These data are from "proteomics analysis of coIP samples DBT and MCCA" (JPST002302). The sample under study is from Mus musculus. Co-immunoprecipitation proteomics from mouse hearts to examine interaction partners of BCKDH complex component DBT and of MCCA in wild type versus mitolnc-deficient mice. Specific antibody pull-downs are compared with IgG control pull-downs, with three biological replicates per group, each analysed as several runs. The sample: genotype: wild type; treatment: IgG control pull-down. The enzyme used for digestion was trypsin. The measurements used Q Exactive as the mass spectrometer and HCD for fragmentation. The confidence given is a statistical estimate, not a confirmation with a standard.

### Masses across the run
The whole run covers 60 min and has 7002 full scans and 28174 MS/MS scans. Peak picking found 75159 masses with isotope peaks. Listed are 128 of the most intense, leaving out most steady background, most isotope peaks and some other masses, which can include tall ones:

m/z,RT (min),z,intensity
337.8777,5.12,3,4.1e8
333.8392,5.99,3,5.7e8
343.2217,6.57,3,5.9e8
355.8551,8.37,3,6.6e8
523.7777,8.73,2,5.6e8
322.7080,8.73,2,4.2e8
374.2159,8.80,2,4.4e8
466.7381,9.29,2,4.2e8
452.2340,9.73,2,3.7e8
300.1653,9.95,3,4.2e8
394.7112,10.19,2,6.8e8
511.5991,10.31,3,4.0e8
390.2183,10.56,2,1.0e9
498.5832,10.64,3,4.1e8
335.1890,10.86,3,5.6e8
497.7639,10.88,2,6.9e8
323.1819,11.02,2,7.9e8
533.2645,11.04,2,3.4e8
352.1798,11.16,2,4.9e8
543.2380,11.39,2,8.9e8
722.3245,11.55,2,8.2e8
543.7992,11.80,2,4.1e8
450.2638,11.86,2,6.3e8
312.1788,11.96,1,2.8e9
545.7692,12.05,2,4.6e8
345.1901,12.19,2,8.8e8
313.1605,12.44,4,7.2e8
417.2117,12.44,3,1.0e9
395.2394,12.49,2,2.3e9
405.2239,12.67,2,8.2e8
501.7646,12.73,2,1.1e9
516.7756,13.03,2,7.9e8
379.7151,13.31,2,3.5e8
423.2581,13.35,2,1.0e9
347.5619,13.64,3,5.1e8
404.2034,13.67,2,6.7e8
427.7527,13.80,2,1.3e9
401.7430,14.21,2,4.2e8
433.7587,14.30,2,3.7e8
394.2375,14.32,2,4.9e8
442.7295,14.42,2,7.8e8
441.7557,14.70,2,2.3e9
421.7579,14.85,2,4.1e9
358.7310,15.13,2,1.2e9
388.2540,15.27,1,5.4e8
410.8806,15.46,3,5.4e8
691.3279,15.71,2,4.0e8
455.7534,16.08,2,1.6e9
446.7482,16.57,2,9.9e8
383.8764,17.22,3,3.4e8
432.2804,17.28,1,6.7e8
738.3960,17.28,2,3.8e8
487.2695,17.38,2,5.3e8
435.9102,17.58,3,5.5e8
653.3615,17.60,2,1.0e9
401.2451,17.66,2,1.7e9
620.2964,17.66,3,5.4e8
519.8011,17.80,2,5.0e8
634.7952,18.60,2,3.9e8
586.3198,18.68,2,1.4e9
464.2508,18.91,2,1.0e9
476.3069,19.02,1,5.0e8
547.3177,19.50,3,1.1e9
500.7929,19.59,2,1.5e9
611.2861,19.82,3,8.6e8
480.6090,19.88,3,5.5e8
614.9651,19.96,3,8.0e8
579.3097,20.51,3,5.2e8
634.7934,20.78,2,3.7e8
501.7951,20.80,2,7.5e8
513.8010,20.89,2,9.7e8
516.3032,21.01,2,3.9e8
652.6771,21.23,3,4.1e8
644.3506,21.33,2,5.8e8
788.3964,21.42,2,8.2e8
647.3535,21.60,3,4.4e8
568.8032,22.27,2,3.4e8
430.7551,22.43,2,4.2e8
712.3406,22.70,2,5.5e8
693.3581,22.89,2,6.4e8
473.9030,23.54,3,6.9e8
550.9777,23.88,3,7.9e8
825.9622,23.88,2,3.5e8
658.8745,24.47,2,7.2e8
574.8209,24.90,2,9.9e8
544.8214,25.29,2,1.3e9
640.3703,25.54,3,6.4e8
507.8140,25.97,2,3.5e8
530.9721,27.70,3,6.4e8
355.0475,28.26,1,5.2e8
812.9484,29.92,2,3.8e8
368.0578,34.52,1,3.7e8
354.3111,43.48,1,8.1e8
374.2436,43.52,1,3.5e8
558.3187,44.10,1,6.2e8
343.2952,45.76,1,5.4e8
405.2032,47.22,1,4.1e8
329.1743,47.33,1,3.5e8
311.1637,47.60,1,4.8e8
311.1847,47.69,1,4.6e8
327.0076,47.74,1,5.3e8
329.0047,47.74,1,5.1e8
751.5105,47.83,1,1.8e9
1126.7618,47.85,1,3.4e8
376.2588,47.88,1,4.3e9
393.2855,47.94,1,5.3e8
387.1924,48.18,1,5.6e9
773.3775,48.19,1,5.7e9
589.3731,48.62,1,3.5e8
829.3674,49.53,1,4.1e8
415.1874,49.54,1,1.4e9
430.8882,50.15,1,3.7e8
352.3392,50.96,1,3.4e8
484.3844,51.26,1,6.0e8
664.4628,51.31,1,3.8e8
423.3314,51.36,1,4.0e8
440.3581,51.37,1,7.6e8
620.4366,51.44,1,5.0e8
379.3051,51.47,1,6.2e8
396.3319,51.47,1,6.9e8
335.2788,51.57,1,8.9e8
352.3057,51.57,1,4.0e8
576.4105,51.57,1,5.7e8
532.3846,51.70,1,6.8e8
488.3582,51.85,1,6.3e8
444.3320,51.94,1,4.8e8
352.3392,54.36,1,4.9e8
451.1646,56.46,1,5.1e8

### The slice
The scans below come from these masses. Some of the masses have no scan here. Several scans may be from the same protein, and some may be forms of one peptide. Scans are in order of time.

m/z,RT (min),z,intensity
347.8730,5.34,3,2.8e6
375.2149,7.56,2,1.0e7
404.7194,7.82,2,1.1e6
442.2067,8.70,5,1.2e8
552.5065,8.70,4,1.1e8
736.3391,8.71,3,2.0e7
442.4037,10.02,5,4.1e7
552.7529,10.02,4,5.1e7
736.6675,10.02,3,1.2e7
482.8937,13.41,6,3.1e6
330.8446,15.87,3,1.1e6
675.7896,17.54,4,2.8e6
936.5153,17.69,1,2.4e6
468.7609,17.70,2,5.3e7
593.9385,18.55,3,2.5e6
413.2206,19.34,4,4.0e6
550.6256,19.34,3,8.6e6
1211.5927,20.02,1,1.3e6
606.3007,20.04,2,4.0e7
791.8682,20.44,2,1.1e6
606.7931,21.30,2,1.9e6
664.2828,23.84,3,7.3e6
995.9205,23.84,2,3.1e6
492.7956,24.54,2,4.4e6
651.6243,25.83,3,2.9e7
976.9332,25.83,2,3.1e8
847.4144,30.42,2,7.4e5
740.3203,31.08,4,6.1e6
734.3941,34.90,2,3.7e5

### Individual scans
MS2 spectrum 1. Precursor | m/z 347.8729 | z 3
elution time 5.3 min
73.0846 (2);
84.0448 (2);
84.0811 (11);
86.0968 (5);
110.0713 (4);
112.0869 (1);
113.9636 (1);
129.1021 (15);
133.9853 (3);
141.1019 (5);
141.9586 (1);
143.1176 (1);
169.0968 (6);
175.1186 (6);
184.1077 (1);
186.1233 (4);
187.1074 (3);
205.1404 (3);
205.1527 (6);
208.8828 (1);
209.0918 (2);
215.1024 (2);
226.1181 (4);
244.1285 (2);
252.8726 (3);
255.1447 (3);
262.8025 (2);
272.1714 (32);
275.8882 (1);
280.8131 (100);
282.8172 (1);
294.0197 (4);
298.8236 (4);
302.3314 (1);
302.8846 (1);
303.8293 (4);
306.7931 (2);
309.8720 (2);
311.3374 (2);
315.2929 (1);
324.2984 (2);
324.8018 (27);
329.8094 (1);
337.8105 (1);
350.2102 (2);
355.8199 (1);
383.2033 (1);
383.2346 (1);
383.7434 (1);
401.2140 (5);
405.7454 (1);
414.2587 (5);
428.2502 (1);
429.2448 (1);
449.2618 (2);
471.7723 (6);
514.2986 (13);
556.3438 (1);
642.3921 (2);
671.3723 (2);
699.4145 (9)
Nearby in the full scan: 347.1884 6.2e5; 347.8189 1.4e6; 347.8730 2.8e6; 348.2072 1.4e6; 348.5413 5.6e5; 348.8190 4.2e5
First choice: VDKK(+57.02)IEPR (confidence 70%)
Matched peaks:
ion	m/z
imm E-H2O	84.0448
imm K-NH3	84.0811
imm L/I	86.0968
imm R-NH3	112.0869
y1	175.1186
a2	187.1074
b2	215.1024
y2-NH3	255.1447
y2	272.1714
y5 2+	350.2102
y3-H2O	383.2033
y3	401.2140
y6-NH3 2+	405.7454
y6 2+	414.2587
int. K(+57.02)IE	428.2502
int. DKK(+57.02)	429.2448
y7 2+	471.7723
y4	514.2986
int. KK(+57.02)IE	556.3438
y5	699.4145

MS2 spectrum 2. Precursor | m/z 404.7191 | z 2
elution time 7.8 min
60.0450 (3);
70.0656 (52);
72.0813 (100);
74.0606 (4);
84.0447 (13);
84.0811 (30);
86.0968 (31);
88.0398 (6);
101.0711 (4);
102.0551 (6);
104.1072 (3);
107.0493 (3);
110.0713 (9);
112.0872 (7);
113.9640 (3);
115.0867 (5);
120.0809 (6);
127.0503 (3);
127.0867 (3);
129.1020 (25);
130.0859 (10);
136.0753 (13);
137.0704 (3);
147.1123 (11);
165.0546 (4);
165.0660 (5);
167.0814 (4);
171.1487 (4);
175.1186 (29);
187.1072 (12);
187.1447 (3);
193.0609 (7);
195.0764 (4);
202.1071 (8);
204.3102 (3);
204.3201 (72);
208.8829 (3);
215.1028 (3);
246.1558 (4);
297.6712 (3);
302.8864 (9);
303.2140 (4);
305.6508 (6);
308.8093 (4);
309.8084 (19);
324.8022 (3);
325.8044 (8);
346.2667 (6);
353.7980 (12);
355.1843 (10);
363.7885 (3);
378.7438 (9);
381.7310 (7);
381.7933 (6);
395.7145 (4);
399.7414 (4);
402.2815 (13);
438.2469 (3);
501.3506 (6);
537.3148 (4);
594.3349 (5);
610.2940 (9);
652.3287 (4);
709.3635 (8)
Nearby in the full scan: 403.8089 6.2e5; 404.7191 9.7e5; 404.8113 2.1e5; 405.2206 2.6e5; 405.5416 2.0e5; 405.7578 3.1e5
First choice: VDGFSRK (confidence 65%)
Matched peaks:
ion	m/z
imm S	60.0450
imm V	72.0813
imm K-NH3	84.0811
imm D	88.0398
imm R-NH3	112.0872
imm F	120.0809
y1-H2O	129.1020
y1-NH3	130.0859
y1	147.1123
a2	187.1072
b2	215.1028
y5 2+	297.6712
y2	303.2140
y6 2+	355.1843
parent-H2O 2+	395.7145
y4	537.3148
y5	594.3349
y6	709.3635

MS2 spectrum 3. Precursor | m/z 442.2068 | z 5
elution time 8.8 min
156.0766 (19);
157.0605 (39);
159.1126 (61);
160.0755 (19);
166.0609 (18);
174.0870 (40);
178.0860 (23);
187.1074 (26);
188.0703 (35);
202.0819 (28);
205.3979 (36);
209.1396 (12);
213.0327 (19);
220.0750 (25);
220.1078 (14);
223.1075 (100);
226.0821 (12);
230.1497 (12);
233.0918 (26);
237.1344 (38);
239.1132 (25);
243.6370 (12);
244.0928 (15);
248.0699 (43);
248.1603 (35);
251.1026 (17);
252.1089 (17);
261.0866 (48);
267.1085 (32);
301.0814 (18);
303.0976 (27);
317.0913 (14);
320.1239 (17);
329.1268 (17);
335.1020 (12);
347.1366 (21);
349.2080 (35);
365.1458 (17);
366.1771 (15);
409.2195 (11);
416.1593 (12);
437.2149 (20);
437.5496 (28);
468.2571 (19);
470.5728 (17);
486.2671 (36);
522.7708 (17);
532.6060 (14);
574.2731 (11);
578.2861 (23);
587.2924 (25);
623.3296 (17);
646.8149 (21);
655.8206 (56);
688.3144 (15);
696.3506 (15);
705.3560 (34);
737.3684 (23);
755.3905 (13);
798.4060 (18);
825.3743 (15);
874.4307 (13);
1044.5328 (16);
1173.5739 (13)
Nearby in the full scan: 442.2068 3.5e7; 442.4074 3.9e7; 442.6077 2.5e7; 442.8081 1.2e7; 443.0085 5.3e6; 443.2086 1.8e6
First choice: NSYSC(+57.02)SVVHEGLHNHHTTK (confidence 99%)
Matched peaks:
ion	m/z
a2	174.0870
b2	202.0819
y2-H2O	230.1497
y4 2+	243.6370
y2	248.1603
int. SC(+57.02)S-H2O	317.0913
int. SC(+57.02)S	335.1020
b3-H2O	347.1366
y3	349.2080
b3	365.1458
int. VHE	366.1771
int. HEGL	437.2149
y11 3+	437.5496
y4-H2O	468.2571
y12 3+	470.5728
y4	486.2671
y9 2+	522.7708
y14 3+	532.6060
y10-H2O 2+	578.2861
y10 2+	587.2924
y5	623.3296
y11-H2O 2+	646.8149
y11 2+	655.8206
y12-H2O 2+	696.3506
y12 2+	705.3560
y6	737.3684
y14 2+	798.4060
y7	874.4307
y9	1044.5328
y10	1173.5739

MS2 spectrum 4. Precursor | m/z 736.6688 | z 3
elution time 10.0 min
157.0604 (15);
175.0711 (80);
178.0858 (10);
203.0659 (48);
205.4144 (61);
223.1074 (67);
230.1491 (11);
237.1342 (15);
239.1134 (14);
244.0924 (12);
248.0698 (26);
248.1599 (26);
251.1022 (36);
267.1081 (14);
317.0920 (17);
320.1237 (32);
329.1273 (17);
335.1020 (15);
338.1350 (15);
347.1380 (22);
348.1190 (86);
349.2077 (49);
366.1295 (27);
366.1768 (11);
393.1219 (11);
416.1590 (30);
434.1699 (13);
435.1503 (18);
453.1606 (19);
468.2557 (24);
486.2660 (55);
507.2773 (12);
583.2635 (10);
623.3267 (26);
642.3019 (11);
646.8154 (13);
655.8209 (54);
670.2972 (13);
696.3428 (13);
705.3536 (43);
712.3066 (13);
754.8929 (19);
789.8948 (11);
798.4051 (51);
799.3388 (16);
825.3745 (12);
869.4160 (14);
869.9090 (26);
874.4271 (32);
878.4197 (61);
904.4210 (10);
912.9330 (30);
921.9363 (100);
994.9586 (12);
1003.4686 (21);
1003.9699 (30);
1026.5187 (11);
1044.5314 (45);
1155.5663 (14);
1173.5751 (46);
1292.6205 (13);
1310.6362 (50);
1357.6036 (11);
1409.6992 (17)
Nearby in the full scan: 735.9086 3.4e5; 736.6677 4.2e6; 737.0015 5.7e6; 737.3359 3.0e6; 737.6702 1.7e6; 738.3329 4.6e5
Compared with scan 3, the neutral mass is about 0.99 Da heavier. Shared peaks include scan 3's y4, y5, y7, y9, y10, y11 2+, y12 2+ and y14 2+. Shifted by that mass: that scan's b2 to 203.0659, b3 to 366.1295.
First choice: N(+0.98)SYSC(+57.02)SVVHEGLHNHHTTK (confidence 95%)
Matched peaks:
ion	m/z
a2	175.0711
b2	203.0659
int. SY-CO	223.1074
y2-H2O	230.1491
int. VH	237.1342
int. HT	239.1134
int. SC(+57.02)	248.0698
y2	248.1599
int. SY	251.1022
int. HE	267.1081
int. SC(+57.02)S-H2O	317.0920
int. C(+57.02)SV-H2O	329.1273
int. SC(+57.02)S	335.1020
a3	338.1350
int. C(+57.02)SV	347.1380
b3-H2O	348.1190
y3	349.2077
b3	366.1295
int. VHE	366.1768
int. SC(+57.02)SV	434.1699
b4-H2O	435.1503
b4	453.1606
y4-H2O	468.2557
y4	486.2660
y5	623.3267
y11-H2O 2+	646.8154
y11 2+	655.8209
y12-H2O 2+	696.3428
y12 2+	705.3536
y13 2+	754.8929
y14-NH3 2+	789.8948
y14 2+	798.4051
y15-H2O 2+	869.4160
y15-NH3 2+	869.9090
y7	874.4271
y15 2+	878.4197
y16-H2O 2+	912.9330
y16 2+	921.9363
y17-NH3 2+	994.9586
y17 2+	1003.4686
y17 2+ isotope	1003.9699
y9-H2O	1026.5187
y9	1044.5314
y10-H2O	1155.5663
y10	1173.5751
y11-H2O	1292.6205
y11	1310.6362
y12	1409.6992

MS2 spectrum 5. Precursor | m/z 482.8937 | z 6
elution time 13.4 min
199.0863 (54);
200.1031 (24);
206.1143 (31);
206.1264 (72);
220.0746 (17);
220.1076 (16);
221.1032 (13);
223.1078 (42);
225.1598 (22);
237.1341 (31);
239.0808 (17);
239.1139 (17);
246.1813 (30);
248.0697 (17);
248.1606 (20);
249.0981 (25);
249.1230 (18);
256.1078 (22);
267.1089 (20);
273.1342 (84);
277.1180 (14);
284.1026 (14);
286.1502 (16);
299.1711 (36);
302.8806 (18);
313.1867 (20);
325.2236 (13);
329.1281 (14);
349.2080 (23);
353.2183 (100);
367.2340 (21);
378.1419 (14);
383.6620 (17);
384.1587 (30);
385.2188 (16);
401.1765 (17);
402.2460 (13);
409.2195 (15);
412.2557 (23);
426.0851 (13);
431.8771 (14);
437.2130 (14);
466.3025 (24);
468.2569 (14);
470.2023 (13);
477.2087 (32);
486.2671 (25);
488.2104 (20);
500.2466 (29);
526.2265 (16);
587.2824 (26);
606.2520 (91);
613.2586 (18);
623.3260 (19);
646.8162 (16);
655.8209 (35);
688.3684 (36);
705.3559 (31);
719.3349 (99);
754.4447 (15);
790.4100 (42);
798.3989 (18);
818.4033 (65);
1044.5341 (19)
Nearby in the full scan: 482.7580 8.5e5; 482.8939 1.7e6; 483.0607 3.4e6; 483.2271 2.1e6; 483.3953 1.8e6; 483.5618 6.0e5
First choice: NWVERN(+0.98)SYSC(+57.02)SVVHEGLHNHHTTK (confidence 40%); alternatively N(+0.98)WVERNSYSC(+57.02)SVVHEGLHNHHTTK (confidence 30%); alternatively NWVER(+0.98)NSYSC(+57.02)SVVHEGLHNHHTTK (confidence 10%); alternatively NWVERNSYSC(+57.02)SVVHEGLHNHHTTK selected as M+1 (confidence 5%)
Matched peaks (first sequence):
ion	m/z
y2	248.1606
a2	273.1342
b2-NH3	284.1026
y3	349.2080
int. VER	385.2188
int. ERN(+0.98)	401.1765
int. HEGL	437.2130
y4-H2O	468.2569
y4	486.2671
int. ERN(+0.98)S	488.2104
int. VERN(+0.98)	500.2466
int. HNHH	526.2265
y5	623.3260
y11-H2O 2+	646.8162
y11 2+	655.8209
y12 2+	705.3559
y14 2+	798.3989
y9	1044.5341

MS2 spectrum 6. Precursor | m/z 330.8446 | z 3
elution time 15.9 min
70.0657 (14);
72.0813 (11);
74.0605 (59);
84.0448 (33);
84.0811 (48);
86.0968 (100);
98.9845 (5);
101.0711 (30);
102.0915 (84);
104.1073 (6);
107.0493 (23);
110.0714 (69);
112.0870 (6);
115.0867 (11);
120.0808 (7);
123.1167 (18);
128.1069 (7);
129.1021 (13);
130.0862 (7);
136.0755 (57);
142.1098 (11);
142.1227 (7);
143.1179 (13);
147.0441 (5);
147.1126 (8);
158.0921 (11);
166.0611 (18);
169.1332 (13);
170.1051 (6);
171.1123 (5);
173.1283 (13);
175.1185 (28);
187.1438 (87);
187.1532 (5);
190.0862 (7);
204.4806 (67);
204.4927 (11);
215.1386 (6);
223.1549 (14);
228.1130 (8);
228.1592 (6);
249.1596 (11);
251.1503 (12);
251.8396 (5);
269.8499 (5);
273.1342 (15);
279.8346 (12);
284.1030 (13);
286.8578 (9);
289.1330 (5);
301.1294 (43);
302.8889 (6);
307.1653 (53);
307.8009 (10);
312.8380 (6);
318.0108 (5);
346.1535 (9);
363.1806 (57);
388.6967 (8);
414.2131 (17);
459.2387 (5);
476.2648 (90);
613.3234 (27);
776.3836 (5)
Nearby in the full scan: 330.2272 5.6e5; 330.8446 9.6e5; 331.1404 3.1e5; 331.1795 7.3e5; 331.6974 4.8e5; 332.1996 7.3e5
First choice: TLYHLGMR (confidence 99%)
Matched peaks:
ion	m/z
a1	74.0605
imm L/I	86.0968
imm H	110.0714
imm R-NH3	112.0870
imm Y	136.0755
int. LG-CO	143.1179
y1-NH3	158.0921
int. LG	171.1123
y1	175.1185
a2	187.1438
b2	215.1386
int. HL-CO	223.1549
int. HL	251.1503
int. YH-CO	273.1342
y2-NH3	289.1330
int. YH	301.1294
y5 2+	307.1653
y3-NH3	346.1535
y3	363.1806
y6 2+	388.6967
int. LYH	414.2131
y4-NH3	459.2387
y4	476.2648
y5	613.3234
y6	776.3836

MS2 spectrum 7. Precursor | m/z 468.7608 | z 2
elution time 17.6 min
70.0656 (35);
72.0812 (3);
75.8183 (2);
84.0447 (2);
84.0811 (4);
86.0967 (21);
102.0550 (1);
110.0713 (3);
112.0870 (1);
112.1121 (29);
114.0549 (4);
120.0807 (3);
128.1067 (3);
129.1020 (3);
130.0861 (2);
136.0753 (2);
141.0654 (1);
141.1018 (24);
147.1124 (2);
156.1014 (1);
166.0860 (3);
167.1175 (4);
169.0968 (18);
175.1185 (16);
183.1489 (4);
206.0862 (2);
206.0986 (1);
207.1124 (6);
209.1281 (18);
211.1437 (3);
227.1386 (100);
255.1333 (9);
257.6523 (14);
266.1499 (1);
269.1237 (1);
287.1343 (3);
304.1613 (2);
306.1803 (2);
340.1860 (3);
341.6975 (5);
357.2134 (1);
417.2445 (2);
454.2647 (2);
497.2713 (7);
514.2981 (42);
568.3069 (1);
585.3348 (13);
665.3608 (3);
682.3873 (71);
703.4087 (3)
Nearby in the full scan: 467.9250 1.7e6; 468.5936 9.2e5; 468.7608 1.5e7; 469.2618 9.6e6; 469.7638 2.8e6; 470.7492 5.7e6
First choice: (+26.02)-DLPAPIER (confidence 85%)
Matched peaks:
ion	m/z
imm P	70.0656
imm E-H2O	84.0447
imm L/I	86.0967
imm E	102.0550
imm R-NH3	112.0870
a1	114.0549
int. PA-CO	141.1018
int. PA	169.0968
y1	175.1185
int. LP-CO	183.1489
int. LP	211.1437
a2	227.1386
b2	255.1333
y4 2+	257.6523
int. PAP	266.1499
y2-NH3	287.1343
y2	304.1613
int. PIE	340.1860
y6 2+	341.6975
y3	417.2445
y4-NH3	497.2713
y4	514.2981
y5-NH3	568.3069
y5	585.3348
y6-NH3	665.3608
y6	682.3873

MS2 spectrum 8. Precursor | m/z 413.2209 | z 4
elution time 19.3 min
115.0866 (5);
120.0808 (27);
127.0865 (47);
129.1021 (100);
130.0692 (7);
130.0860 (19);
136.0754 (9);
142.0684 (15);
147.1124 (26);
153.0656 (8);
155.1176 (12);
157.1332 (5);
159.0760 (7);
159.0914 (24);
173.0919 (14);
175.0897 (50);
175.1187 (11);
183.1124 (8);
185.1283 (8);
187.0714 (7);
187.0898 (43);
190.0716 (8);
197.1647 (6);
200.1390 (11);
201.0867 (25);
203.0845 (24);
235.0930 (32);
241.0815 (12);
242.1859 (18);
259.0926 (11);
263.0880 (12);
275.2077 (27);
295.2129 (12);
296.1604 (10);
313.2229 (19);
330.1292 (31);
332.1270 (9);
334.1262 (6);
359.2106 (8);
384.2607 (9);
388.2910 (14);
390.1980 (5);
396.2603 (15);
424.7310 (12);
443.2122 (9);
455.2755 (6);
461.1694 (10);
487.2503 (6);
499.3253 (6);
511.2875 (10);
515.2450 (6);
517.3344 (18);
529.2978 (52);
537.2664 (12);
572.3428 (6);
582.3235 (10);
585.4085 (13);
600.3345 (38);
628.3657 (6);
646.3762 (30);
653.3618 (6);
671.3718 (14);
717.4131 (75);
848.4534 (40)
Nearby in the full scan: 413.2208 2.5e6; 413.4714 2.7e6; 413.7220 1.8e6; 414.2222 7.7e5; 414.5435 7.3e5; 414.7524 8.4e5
First choice: KAITDAAMMAEELKK (confidence 99%)
Matched peaks:
ion	m/z
y1-H2O	129.1021
y1-NH3	130.0860
y1	147.1124
int. AI-CO	157.1332
int. DA-CO	159.0760
int. AE-CO	173.0919
int. AM-CO	175.0897
b2-NH3	183.1124
int. AI	185.1283
int. DA	187.0714
b2	200.1390
int. AE	201.0867
int. AM	203.0845
int. MM-CO	235.0930
int. EE-H2O	241.0815
int. LK	242.1859
int. EE	259.0926
int. MM	263.0880
y2	275.2077
b3-H2O	295.2129
b3	313.2229
int. AEE	330.1292
int. MAE	332.1270
int. AMM	334.1262
y6 2+	359.2106
y3	388.2910
b4-H2O	396.2603
y7 2+	424.7310
int. AEEL	443.2122
int. MAEE	461.1694
y4-H2O	499.3253
b5-H2O	511.2875
y4	517.3344
b5	529.2978
a6	572.3428
b6-H2O	582.3235
b6	600.3345
y5-H2O	628.3657
y5	646.3762
b7-H2O	653.3618
b7	671.3718
y6	717.4131
y7	848.4534

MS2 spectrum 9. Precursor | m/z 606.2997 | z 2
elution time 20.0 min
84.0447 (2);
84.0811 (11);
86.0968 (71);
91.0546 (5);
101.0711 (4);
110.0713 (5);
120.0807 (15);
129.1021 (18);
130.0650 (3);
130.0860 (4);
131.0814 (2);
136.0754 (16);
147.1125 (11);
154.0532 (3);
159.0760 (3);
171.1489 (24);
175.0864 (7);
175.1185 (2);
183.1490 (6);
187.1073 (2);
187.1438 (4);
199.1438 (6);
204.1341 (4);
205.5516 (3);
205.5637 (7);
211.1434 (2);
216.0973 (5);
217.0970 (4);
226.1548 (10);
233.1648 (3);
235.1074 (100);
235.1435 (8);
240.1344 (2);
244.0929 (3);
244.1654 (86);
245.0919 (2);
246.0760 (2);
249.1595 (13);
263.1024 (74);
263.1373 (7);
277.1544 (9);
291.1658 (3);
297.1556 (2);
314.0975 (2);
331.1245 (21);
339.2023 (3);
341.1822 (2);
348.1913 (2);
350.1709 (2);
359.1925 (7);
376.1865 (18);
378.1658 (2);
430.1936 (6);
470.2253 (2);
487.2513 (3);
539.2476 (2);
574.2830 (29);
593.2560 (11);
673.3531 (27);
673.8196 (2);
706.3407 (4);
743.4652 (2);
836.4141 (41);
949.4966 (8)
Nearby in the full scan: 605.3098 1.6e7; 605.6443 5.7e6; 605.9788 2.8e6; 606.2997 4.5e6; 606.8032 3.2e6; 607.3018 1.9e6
First choice: DFIYVSQDPK (confidence 99%)
Matched peaks:
ion	m/z
imm Q-NH3	84.0447
imm K-NH3	84.0811
imm L/I	86.0968
imm Q	101.0711
imm F	120.0807
y1-H2O	129.1021
y1-NH3	130.0860
imm Y	136.0754
y1	147.1125
int. VS	187.1073
int. SQ	216.0973
y2-H2O	226.1548
a2	235.1074
int. YV-CO	235.1435
int. QD	244.0929
y2	244.1654
b2-H2O	245.0919
int. IY-CO	249.1595
b2	263.1024
int. YV	263.1373
int. IY	277.1544
int. SQD	331.1245
y3-H2O	341.1822
a3	348.1913
int. YVS	350.1709
y3	359.1925
b3	376.1865
int. VSQD	430.1936
y4-NH3	470.2253
y4	487.2513
b4	539.2476
y5	574.2830
y6	673.3531
y7	836.4141
y8	949.4966

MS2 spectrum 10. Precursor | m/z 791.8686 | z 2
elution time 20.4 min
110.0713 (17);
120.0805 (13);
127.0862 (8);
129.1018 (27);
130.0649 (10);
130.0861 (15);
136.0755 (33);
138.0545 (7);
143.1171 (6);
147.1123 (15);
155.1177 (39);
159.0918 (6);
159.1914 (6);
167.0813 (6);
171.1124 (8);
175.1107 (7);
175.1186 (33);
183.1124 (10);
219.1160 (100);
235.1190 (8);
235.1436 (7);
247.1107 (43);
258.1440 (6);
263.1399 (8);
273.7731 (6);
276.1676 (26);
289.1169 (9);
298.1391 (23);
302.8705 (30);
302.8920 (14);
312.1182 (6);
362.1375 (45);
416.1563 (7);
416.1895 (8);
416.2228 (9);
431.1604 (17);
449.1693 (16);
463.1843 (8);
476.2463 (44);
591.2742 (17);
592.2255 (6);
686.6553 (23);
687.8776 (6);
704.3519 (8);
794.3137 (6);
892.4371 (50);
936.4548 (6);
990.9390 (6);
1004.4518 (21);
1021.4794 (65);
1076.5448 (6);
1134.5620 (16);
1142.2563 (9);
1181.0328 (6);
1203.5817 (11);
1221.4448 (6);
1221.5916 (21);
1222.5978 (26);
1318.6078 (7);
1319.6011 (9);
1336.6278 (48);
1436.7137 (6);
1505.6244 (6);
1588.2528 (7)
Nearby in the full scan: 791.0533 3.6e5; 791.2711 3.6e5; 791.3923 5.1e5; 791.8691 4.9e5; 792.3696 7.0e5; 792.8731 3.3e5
First choice: M(+15.99)VDSLQ(+0.98)TSLDAETR (confidence 99%)
Matched peaks:
ion	m/z
y1	175.1186
b2-CH4SO	183.1124
a2	219.1160
b2	247.1107
y2	276.1676
b3-CH4SO	298.1391
b3	362.1375
b4-H2O	431.1604
b4	449.1693
y4	476.2463
y5	591.2742
y6	704.3519
y8	892.4371
y9-NH3	1004.4518
y9	1021.4794
y10	1134.5620
y11-H2O	1203.5817
y11	1221.5916
y11 isotope	1222.5978
y12-H2O	1318.6078
y12-NH3	1319.6011
y12	1336.6278

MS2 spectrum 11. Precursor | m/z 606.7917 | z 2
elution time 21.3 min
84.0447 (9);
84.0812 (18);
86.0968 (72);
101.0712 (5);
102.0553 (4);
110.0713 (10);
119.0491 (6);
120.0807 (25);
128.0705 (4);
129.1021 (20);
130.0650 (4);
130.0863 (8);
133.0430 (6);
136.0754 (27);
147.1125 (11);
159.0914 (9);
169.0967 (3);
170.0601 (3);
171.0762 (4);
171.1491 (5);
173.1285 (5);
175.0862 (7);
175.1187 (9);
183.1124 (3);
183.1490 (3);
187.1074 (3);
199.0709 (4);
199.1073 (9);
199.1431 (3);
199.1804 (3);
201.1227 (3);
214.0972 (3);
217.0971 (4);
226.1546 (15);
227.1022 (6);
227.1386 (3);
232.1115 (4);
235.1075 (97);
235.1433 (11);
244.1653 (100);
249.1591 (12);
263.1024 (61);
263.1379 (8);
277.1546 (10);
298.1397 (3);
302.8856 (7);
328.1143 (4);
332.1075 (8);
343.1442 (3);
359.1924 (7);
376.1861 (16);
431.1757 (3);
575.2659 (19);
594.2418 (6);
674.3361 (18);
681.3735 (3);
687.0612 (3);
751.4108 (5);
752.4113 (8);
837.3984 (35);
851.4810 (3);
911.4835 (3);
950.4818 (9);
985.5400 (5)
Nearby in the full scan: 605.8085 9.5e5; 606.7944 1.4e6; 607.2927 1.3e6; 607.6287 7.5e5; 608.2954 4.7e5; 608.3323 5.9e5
Relative to scan 9, this peptide measures about 0.98 Da heavier. Recurring here: scan 9's b2, b3, y1, y2 and y3. Shifted by that mass: that scan's y5 to 575.2659, y6 to 674.3361, y7 to 837.3984, y8 to 950.4818.
First choice: DFIYVSQ(+0.98)DPK (confidence 98%)
Matched peaks:
ion	m/z
imm K-NH3	84.0812
imm L/I	86.0968
imm F	120.0807
y1-H2O	129.1021
y1-NH3	130.0863
imm Y	136.0754
y1	147.1125
int. VS-H2O	169.0967
int. VS	187.1074
y2-H2O	226.1546
y2-NH3	227.1386
a2	235.1075
int. YV-CO	235.1433
y2	244.1653
int. IY-CO	249.1591
b2	263.1024
int. YV	263.1379
int. IY	277.1546
int. SQ(+0.98)D	332.1075
y3	359.1924
b3	376.1861
int. VSQ(+0.98)D	431.1757
y5	575.2659
y6	674.3361
y7	837.3984
y8	950.4818

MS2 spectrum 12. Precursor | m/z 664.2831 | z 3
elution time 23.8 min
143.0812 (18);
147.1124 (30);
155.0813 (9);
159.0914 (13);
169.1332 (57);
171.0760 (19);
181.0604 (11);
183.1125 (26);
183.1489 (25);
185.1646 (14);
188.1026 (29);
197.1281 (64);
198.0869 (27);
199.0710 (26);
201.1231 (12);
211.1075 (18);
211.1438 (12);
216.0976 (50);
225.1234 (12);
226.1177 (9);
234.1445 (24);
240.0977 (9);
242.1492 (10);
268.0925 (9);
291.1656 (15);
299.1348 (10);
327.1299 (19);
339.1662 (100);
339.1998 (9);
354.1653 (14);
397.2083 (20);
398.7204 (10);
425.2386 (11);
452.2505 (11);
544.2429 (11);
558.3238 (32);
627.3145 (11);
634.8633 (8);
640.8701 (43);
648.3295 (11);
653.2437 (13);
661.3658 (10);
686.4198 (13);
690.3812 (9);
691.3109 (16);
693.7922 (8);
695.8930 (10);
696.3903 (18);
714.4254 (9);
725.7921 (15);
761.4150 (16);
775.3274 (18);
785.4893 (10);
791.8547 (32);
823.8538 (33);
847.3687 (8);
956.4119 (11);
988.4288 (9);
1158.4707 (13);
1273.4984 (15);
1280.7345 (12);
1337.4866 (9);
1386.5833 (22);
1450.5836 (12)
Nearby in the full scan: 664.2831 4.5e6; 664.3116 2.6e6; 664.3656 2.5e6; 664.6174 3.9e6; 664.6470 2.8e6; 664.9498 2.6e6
First choice: NTEPVLDSDGSYFM(+15.99)YSK with a sodium ion in place of a proton (+21.982 Da); the site is not settled (confidence 90%)
Matched peaks:
ion	m/z
y1	147.1124
a2	188.1026
b2-H2O	198.0869
b2-NH3	199.0710
b2	216.0976
y2	234.1445
b3-H2O	327.1299
y3	397.2083
int. PVLD	425.2386
y4	544.2429
y5-CH4SO	627.3145
y5	691.3109
y12-CH4SO 2+	693.7922
y12 2+	725.7921
y13 2+	775.3274
y14-CH4SO 2+	791.8547
y14 2+	823.8538
y10-CH4SO	1158.4707
y11-CH4SO	1273.4984
y11	1337.4866
y12-CH4SO	1386.5833
y12	1450.5836

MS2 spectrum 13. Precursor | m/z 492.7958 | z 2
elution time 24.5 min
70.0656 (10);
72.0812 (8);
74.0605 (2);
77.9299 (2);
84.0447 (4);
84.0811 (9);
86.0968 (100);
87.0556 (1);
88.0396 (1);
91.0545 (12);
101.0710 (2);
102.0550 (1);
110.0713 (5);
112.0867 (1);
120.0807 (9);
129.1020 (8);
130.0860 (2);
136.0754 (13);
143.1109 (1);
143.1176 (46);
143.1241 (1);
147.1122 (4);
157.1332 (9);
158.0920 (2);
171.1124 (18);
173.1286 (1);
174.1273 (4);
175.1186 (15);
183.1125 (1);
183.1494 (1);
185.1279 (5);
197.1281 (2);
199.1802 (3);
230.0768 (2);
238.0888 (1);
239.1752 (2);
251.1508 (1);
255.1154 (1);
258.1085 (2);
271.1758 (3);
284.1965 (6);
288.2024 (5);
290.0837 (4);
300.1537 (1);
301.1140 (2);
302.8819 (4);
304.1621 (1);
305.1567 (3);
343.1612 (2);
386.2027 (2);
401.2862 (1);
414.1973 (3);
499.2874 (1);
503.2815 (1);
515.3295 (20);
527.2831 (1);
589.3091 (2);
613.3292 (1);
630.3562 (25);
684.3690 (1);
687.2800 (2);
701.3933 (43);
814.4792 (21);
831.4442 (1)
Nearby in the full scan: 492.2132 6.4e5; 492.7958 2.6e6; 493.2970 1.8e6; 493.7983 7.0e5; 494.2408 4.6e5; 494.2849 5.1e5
First choice: GLLADNLIR (confidence 99%)
Matched peaks:
ion	m/z
imm L/I	86.0968
imm N	87.0556
imm D	88.0396
imm R-NH3	112.0867
a2	143.1176
int. LA-CO	157.1332
y1-NH3	158.0920
b2	171.1124
y1	175.1186
int. LA	185.1279
int. DN	230.0768
y2-NH3	271.1758
b3	284.1965
y2	288.2024
int. LAD	300.1537
int. ADN	301.1140
int. DNL	343.1612
y3	401.2862
int. LADN	414.1973
y4	515.3295
y5-NH3	613.3292
y5	630.3562
y6-NH3	684.3690
y6	701.3933
y7	814.4792

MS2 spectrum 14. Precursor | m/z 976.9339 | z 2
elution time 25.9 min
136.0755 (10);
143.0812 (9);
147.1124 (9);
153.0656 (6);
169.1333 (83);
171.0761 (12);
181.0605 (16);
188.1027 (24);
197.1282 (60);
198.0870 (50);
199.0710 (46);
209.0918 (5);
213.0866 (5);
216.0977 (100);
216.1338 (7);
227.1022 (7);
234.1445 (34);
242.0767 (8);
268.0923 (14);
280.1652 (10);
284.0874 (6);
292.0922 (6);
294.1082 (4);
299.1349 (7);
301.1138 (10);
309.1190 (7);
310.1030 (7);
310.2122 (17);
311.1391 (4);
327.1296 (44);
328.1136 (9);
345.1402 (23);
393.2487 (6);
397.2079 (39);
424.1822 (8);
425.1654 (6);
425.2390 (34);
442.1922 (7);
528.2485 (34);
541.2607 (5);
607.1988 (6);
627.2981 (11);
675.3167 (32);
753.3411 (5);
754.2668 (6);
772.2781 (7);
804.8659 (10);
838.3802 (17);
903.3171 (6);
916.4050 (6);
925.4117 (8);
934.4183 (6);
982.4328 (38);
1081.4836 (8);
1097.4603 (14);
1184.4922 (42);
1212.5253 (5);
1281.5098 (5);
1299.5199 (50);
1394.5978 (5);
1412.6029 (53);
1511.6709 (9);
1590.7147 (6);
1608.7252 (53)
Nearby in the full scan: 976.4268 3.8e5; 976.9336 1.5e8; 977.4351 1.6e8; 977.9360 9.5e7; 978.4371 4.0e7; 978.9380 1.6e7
Compared with scan 12, this peptide measures about 37.97 Da lighter. Recurring here: scan 12's b2, y1, y2 and y3. Moved by the same mass, divided by the ion's charge: scan 12's y11 to 1299.5199, y12 to 1412.6029, y14 2+ to 804.8659.
First choice: NTEPVLDSDGSYFMYSK (confidence 99%)
Matched peaks:
ion	m/z
imm Y	136.0755
y1	147.1124
int. PV-CO	169.1333
a2	188.1027
int. PV	197.1282
b2-H2O	198.0870
b2-NH3	199.0710
int. EP-H2O	209.0918
b2	216.0977
y2-H2O	216.1338
int. EP	227.1022
y2	234.1445
int. PVL	310.2122
int. YF	311.1391
b3-H2O	327.1296
b3-NH3	328.1136
b3	345.1402
y3	397.2079
b4-H2O	424.1822
b4-NH3	425.1654
int. PVLD	425.2390
b4	442.1922
y4	528.2485
b5	541.2607
int. PVLDSD	627.2981
y5	675.3167
y14 2+	804.8659
y6	838.3802
y7	925.4117
y8	982.4328
y9	1097.4603
y10	1184.4922
y11-H2O	1281.5098
y11	1299.5199
y12-H2O	1394.5978
y12	1412.6029
y13	1511.6709
y14-H2O	1590.7147
y14	1608.7252

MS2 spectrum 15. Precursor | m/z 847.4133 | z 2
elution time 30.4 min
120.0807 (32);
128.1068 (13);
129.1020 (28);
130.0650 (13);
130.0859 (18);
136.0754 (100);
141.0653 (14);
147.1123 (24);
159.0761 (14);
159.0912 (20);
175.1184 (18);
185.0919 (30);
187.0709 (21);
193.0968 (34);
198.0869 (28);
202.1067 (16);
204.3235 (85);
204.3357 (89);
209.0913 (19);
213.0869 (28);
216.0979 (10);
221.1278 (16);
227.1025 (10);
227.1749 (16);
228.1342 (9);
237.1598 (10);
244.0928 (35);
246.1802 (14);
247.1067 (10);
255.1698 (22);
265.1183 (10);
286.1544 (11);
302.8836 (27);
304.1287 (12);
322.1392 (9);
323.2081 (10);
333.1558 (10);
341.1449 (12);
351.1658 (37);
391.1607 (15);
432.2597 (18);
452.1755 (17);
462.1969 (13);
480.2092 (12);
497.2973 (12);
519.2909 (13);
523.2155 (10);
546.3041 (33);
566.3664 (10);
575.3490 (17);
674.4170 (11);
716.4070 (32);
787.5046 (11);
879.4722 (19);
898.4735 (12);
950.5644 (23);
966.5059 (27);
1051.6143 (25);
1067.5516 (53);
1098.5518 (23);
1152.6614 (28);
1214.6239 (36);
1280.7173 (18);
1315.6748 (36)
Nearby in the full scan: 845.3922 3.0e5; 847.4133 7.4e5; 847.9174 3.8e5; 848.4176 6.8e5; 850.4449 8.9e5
First choice: ASGYTFTSYGINWVK (confidence 99%)
Matched peaks:
ion	m/z
imm F	120.0807
y1-H2O	129.1020
y1-NH3	130.0859
imm Y	136.0754
b2-H2O	141.0653
y1	147.1123
b2	159.0761
imm W	159.0912
b3-H2O	198.0869
b3	216.0979
y2	246.1802
int. GYT-H2O	304.1287
int. GYT	322.1392
y3	432.2597
b5-H2O	462.1969
b5	480.2092
y4	546.3041
y6	716.4070
y7	879.4722
y8	966.5059
y9	1067.5516
y10	1214.6239
y11	1315.6748

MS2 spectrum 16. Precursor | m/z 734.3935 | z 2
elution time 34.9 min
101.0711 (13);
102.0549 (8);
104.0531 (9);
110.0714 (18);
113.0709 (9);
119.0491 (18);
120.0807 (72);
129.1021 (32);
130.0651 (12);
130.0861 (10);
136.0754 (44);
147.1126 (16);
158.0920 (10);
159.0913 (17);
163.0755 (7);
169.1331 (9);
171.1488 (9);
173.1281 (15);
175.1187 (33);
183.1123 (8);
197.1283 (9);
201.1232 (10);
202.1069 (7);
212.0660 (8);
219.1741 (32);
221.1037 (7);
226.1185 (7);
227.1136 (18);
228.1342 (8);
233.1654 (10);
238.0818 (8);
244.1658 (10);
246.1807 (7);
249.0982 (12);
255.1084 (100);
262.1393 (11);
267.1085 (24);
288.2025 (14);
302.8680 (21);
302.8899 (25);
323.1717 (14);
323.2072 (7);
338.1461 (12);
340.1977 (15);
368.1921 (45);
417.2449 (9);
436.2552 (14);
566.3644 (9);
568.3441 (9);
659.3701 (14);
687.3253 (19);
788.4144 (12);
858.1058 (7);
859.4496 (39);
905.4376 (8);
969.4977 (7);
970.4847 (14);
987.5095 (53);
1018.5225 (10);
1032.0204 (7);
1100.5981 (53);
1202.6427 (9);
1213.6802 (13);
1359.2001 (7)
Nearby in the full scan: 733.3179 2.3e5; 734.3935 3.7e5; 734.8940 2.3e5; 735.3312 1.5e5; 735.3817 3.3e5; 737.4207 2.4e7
First choice: (+26.02)-NNLLQAELEELR (confidence 85%)
Matched peaks:
ion	m/z
imm Q	101.0711
imm E	102.0549
a1	113.0709
y1-NH3	158.0920
y1	175.1187
a2	227.1136
int. NL	228.1342
b2-NH3	238.0818
b2	255.1084
y2	288.2025
a3	340.1977
b3	368.1921
y3	417.2449
y5	659.3701
y6	788.4144
y7	859.4496
y8-H2O	969.4977
y8-NH3	970.4847
y8	987.5095
y9	1100.5981
y10	1213.6802

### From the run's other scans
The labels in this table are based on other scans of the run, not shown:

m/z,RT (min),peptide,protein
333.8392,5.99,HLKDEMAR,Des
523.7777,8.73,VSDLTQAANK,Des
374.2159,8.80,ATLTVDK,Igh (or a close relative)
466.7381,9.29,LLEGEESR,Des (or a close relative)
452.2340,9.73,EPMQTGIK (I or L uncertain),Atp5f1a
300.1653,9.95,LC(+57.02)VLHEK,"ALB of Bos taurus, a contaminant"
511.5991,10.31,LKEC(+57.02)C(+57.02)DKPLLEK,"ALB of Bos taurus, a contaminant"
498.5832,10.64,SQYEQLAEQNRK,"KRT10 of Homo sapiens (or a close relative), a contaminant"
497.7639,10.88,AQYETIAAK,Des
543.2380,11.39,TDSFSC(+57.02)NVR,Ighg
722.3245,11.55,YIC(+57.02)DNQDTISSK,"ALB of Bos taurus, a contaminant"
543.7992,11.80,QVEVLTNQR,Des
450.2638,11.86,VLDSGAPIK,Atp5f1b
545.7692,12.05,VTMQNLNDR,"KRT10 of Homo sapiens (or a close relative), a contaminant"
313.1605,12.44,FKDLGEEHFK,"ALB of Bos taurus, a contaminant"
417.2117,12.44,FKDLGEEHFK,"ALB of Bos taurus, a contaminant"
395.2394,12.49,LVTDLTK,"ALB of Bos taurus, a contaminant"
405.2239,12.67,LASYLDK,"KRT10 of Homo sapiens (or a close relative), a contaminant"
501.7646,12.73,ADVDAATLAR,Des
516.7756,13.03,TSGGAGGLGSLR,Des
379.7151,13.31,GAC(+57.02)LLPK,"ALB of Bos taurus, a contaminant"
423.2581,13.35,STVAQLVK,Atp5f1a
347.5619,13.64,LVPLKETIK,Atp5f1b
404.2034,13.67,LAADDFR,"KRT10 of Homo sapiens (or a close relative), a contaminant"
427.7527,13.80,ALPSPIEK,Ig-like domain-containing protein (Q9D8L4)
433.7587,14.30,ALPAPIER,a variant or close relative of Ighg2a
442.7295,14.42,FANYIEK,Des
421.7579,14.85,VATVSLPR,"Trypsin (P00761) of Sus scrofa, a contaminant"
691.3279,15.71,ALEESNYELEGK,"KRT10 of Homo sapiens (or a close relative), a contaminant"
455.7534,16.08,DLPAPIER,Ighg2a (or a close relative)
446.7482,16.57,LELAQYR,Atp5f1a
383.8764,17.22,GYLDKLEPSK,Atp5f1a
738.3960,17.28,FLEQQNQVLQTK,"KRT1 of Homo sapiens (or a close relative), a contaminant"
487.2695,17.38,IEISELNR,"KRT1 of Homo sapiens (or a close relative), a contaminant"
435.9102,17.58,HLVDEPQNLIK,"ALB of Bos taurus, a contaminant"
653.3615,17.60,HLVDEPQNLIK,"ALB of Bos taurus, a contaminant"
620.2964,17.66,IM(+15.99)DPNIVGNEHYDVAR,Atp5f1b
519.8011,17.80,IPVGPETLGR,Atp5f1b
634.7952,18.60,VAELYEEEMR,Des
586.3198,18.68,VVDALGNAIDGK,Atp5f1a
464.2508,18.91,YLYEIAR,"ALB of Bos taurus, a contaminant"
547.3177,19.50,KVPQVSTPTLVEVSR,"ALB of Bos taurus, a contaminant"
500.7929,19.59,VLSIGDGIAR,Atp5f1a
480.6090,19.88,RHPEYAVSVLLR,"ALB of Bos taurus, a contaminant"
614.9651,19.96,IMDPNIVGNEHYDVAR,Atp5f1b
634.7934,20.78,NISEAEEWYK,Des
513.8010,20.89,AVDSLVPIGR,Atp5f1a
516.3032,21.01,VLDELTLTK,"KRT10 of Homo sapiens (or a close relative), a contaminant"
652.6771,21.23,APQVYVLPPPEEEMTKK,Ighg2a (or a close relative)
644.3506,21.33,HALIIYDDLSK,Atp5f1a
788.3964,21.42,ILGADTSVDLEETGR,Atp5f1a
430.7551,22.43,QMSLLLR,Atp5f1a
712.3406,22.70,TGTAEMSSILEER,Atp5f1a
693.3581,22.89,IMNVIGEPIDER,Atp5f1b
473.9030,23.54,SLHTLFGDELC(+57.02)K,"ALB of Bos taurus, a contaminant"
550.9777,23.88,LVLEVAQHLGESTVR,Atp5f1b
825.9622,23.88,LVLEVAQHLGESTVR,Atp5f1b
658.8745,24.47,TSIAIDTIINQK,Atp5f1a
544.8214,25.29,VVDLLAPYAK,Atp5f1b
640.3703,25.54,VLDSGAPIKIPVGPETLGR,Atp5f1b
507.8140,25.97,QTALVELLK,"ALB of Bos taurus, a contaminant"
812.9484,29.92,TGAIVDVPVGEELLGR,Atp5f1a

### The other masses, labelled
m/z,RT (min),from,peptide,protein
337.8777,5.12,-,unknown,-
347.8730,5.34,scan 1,VDKK(+57.02)IEPR (uncertain),"Ighg2a (or a close relative), if the peptide is right"
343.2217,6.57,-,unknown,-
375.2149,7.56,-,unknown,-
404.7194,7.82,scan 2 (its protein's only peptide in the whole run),VDGFSRK (uncertain),"Ppp2r5e, if the peptide is right (rests on one peptide)"
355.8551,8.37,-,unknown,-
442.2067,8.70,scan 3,NSYSC(+57.02)SVVHEGLHNHHTTK,Ighg2a (or a close relative)
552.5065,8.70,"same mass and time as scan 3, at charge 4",NSYSC(+57.02)SVVHEGLHNHHTTK,Ighg2a (or a close relative)
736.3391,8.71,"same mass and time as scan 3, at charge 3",NSYSC(+57.02)SVVHEGLHNHHTTK,Ighg2a (or a close relative)
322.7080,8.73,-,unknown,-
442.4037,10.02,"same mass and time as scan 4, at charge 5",N(+0.98)SYSC(+57.02)SVVHEGLHNHHTTK,Ighg2a (or a close relative)
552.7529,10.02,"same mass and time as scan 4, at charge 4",N(+0.98)SYSC(+57.02)SVVHEGLHNHHTTK,Ighg2a (or a close relative)
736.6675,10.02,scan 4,N(+0.98)SYSC(+57.02)SVVHEGLHNHHTTK,Ighg2a (or a close relative)
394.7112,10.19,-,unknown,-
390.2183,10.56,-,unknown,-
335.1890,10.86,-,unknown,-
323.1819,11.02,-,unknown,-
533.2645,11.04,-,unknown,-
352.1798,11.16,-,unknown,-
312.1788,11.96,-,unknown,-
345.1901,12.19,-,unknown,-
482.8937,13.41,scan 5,NWVERN(+0.98)SYSC(+57.02)SVVHEGLHNHHTTK (only a guess),"Ighg2a (or a close relative), if the peptide is right"
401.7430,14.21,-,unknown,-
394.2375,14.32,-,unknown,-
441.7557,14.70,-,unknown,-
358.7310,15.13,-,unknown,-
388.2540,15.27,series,"likely a PEG-type polymer or detergent, in a series 44.026 Da apart in neutral mass",-
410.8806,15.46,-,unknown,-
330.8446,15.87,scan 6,TLYHLGMR,Dpep1
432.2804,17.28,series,"likely a PEG-type polymer or detergent, in a series 44.026 Da apart in neutral mass",-
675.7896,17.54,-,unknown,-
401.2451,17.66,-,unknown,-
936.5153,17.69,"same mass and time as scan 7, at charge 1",(+26.02)-DLPAPIER,Ighg2a (or a close relative)
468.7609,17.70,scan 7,(+26.02)-DLPAPIER,Ighg2a (or a close relative)
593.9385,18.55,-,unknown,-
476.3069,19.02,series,"likely a PEG-type polymer or detergent, in a series 44.026 Da apart in neutral mass",-
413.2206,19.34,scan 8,KAITDAAMMAEELKK,Myh6 (or a close relative)
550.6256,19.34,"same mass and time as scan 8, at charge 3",KAITDAAMMAEELKK,Myh6 (or a close relative)
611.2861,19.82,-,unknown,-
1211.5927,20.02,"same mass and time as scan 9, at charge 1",DFIYVSQDPK,Hadhb
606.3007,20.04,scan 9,DFIYVSQDPK,Hadhb
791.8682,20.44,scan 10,M(+15.99)VDSLQ(+0.98)TSLDAETR,Myh6 (or a close relative)
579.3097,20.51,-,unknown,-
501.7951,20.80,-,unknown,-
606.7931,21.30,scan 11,DFIYVSQ(+0.98)DPK,Hadhb
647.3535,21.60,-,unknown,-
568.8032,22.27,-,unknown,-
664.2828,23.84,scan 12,"NTEPVLDSDGSYFM(+15.99)YSK, carrying a sodium ion in place of a proton (+21.982 Da) at an undetermined site",Ighg2a (or a close relative)
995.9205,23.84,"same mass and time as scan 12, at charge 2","NTEPVLDSDGSYFM(+15.99)YSK, carrying a sodium ion in place of a proton (+21.982 Da) at an undetermined site",Ighg2a (or a close relative)
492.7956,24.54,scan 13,GLLADNLIR,Dpep1
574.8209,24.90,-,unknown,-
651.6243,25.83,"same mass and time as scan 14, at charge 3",NTEPVLDSDGSYFMYSK,Ighg2a (or a close relative)
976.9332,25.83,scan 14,NTEPVLDSDGSYFMYSK,Ighg2a (or a close relative)
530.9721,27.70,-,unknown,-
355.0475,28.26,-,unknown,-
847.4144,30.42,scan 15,ASGYTFTSYGINWVK,Ig heavy chain V region 93G7 (P01746)
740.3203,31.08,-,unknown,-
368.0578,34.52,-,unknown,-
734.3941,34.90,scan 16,(+26.02)-NNLLQAELEELR,Myh6 (or a close relative)
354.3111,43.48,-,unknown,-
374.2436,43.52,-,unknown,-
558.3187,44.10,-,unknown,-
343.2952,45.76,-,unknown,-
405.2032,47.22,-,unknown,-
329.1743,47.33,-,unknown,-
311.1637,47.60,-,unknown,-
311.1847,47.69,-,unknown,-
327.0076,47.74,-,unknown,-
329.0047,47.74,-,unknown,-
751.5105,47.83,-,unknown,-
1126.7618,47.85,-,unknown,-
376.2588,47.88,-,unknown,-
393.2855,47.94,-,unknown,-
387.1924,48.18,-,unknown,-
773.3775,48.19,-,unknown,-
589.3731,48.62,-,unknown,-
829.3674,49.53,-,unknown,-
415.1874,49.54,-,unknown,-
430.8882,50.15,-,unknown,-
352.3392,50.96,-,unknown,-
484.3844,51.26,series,"likely a PEG-type polymer or detergent, in a series 44.026 Da apart in neutral mass",-
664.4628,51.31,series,"likely a PEG-type polymer or detergent, in a series 44.026 Da apart in neutral mass",-
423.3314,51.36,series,"likely a PEG-type polymer or detergent, in a series 44.026 Da apart in neutral mass",-
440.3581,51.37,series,"likely a PEG-type polymer or detergent, in a series 44.026 Da apart in neutral mass",-
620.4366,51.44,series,"likely a PEG-type polymer or detergent, in a series 44.026 Da apart in neutral mass",-
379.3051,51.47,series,"likely a PEG-type polymer or detergent, in a series 44.026 Da apart in neutral mass",-
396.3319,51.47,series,"likely a PEG-type polymer or detergent, in a series 44.026 Da apart in neutral mass",-
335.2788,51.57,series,"likely a PEG-type polymer or detergent, in a series 44.026 Da apart in neutral mass",-
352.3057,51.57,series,"likely a PEG-type polymer or detergent, in a series 44.026 Da apart in neutral mass",-
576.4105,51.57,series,"likely a PEG-type polymer or detergent, in a series 44.026 Da apart in neutral mass",-
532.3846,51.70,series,"likely a PEG-type polymer or detergent, in a series 44.026 Da apart in neutral mass",-
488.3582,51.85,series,"likely a PEG-type polymer or detergent, in a series 44.026 Da apart in neutral mass",-
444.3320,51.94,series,"likely a PEG-type polymer or detergent, in a series 44.026 Da apart in neutral mass",-
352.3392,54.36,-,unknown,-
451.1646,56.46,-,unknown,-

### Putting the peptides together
- Scans 3, 4, 7, 12 and 14: 3 peptides of Immunoglobulin heavy constant gamma 2A (Ighg2a, P01865). These scans cover residues 209-216, 275-291 and 303-321 of its 398 residues. Each could also come from a close relative. Scans 1 and 5 may belong here too.
- Scans 6 and 13: 2 peptides of Dipeptidase 1 (Dpep1, P31428). These scans cover residues 155-162 and 340-348 of its 410 residues.
- Scans 8, 10 and 16: 3 peptides of Myosin-6 (Myh6, Q02566). These scans cover residues 1595-1608, 1680-1691 and 1759-1773 of its 1938 residues. Each could also come from a close relative.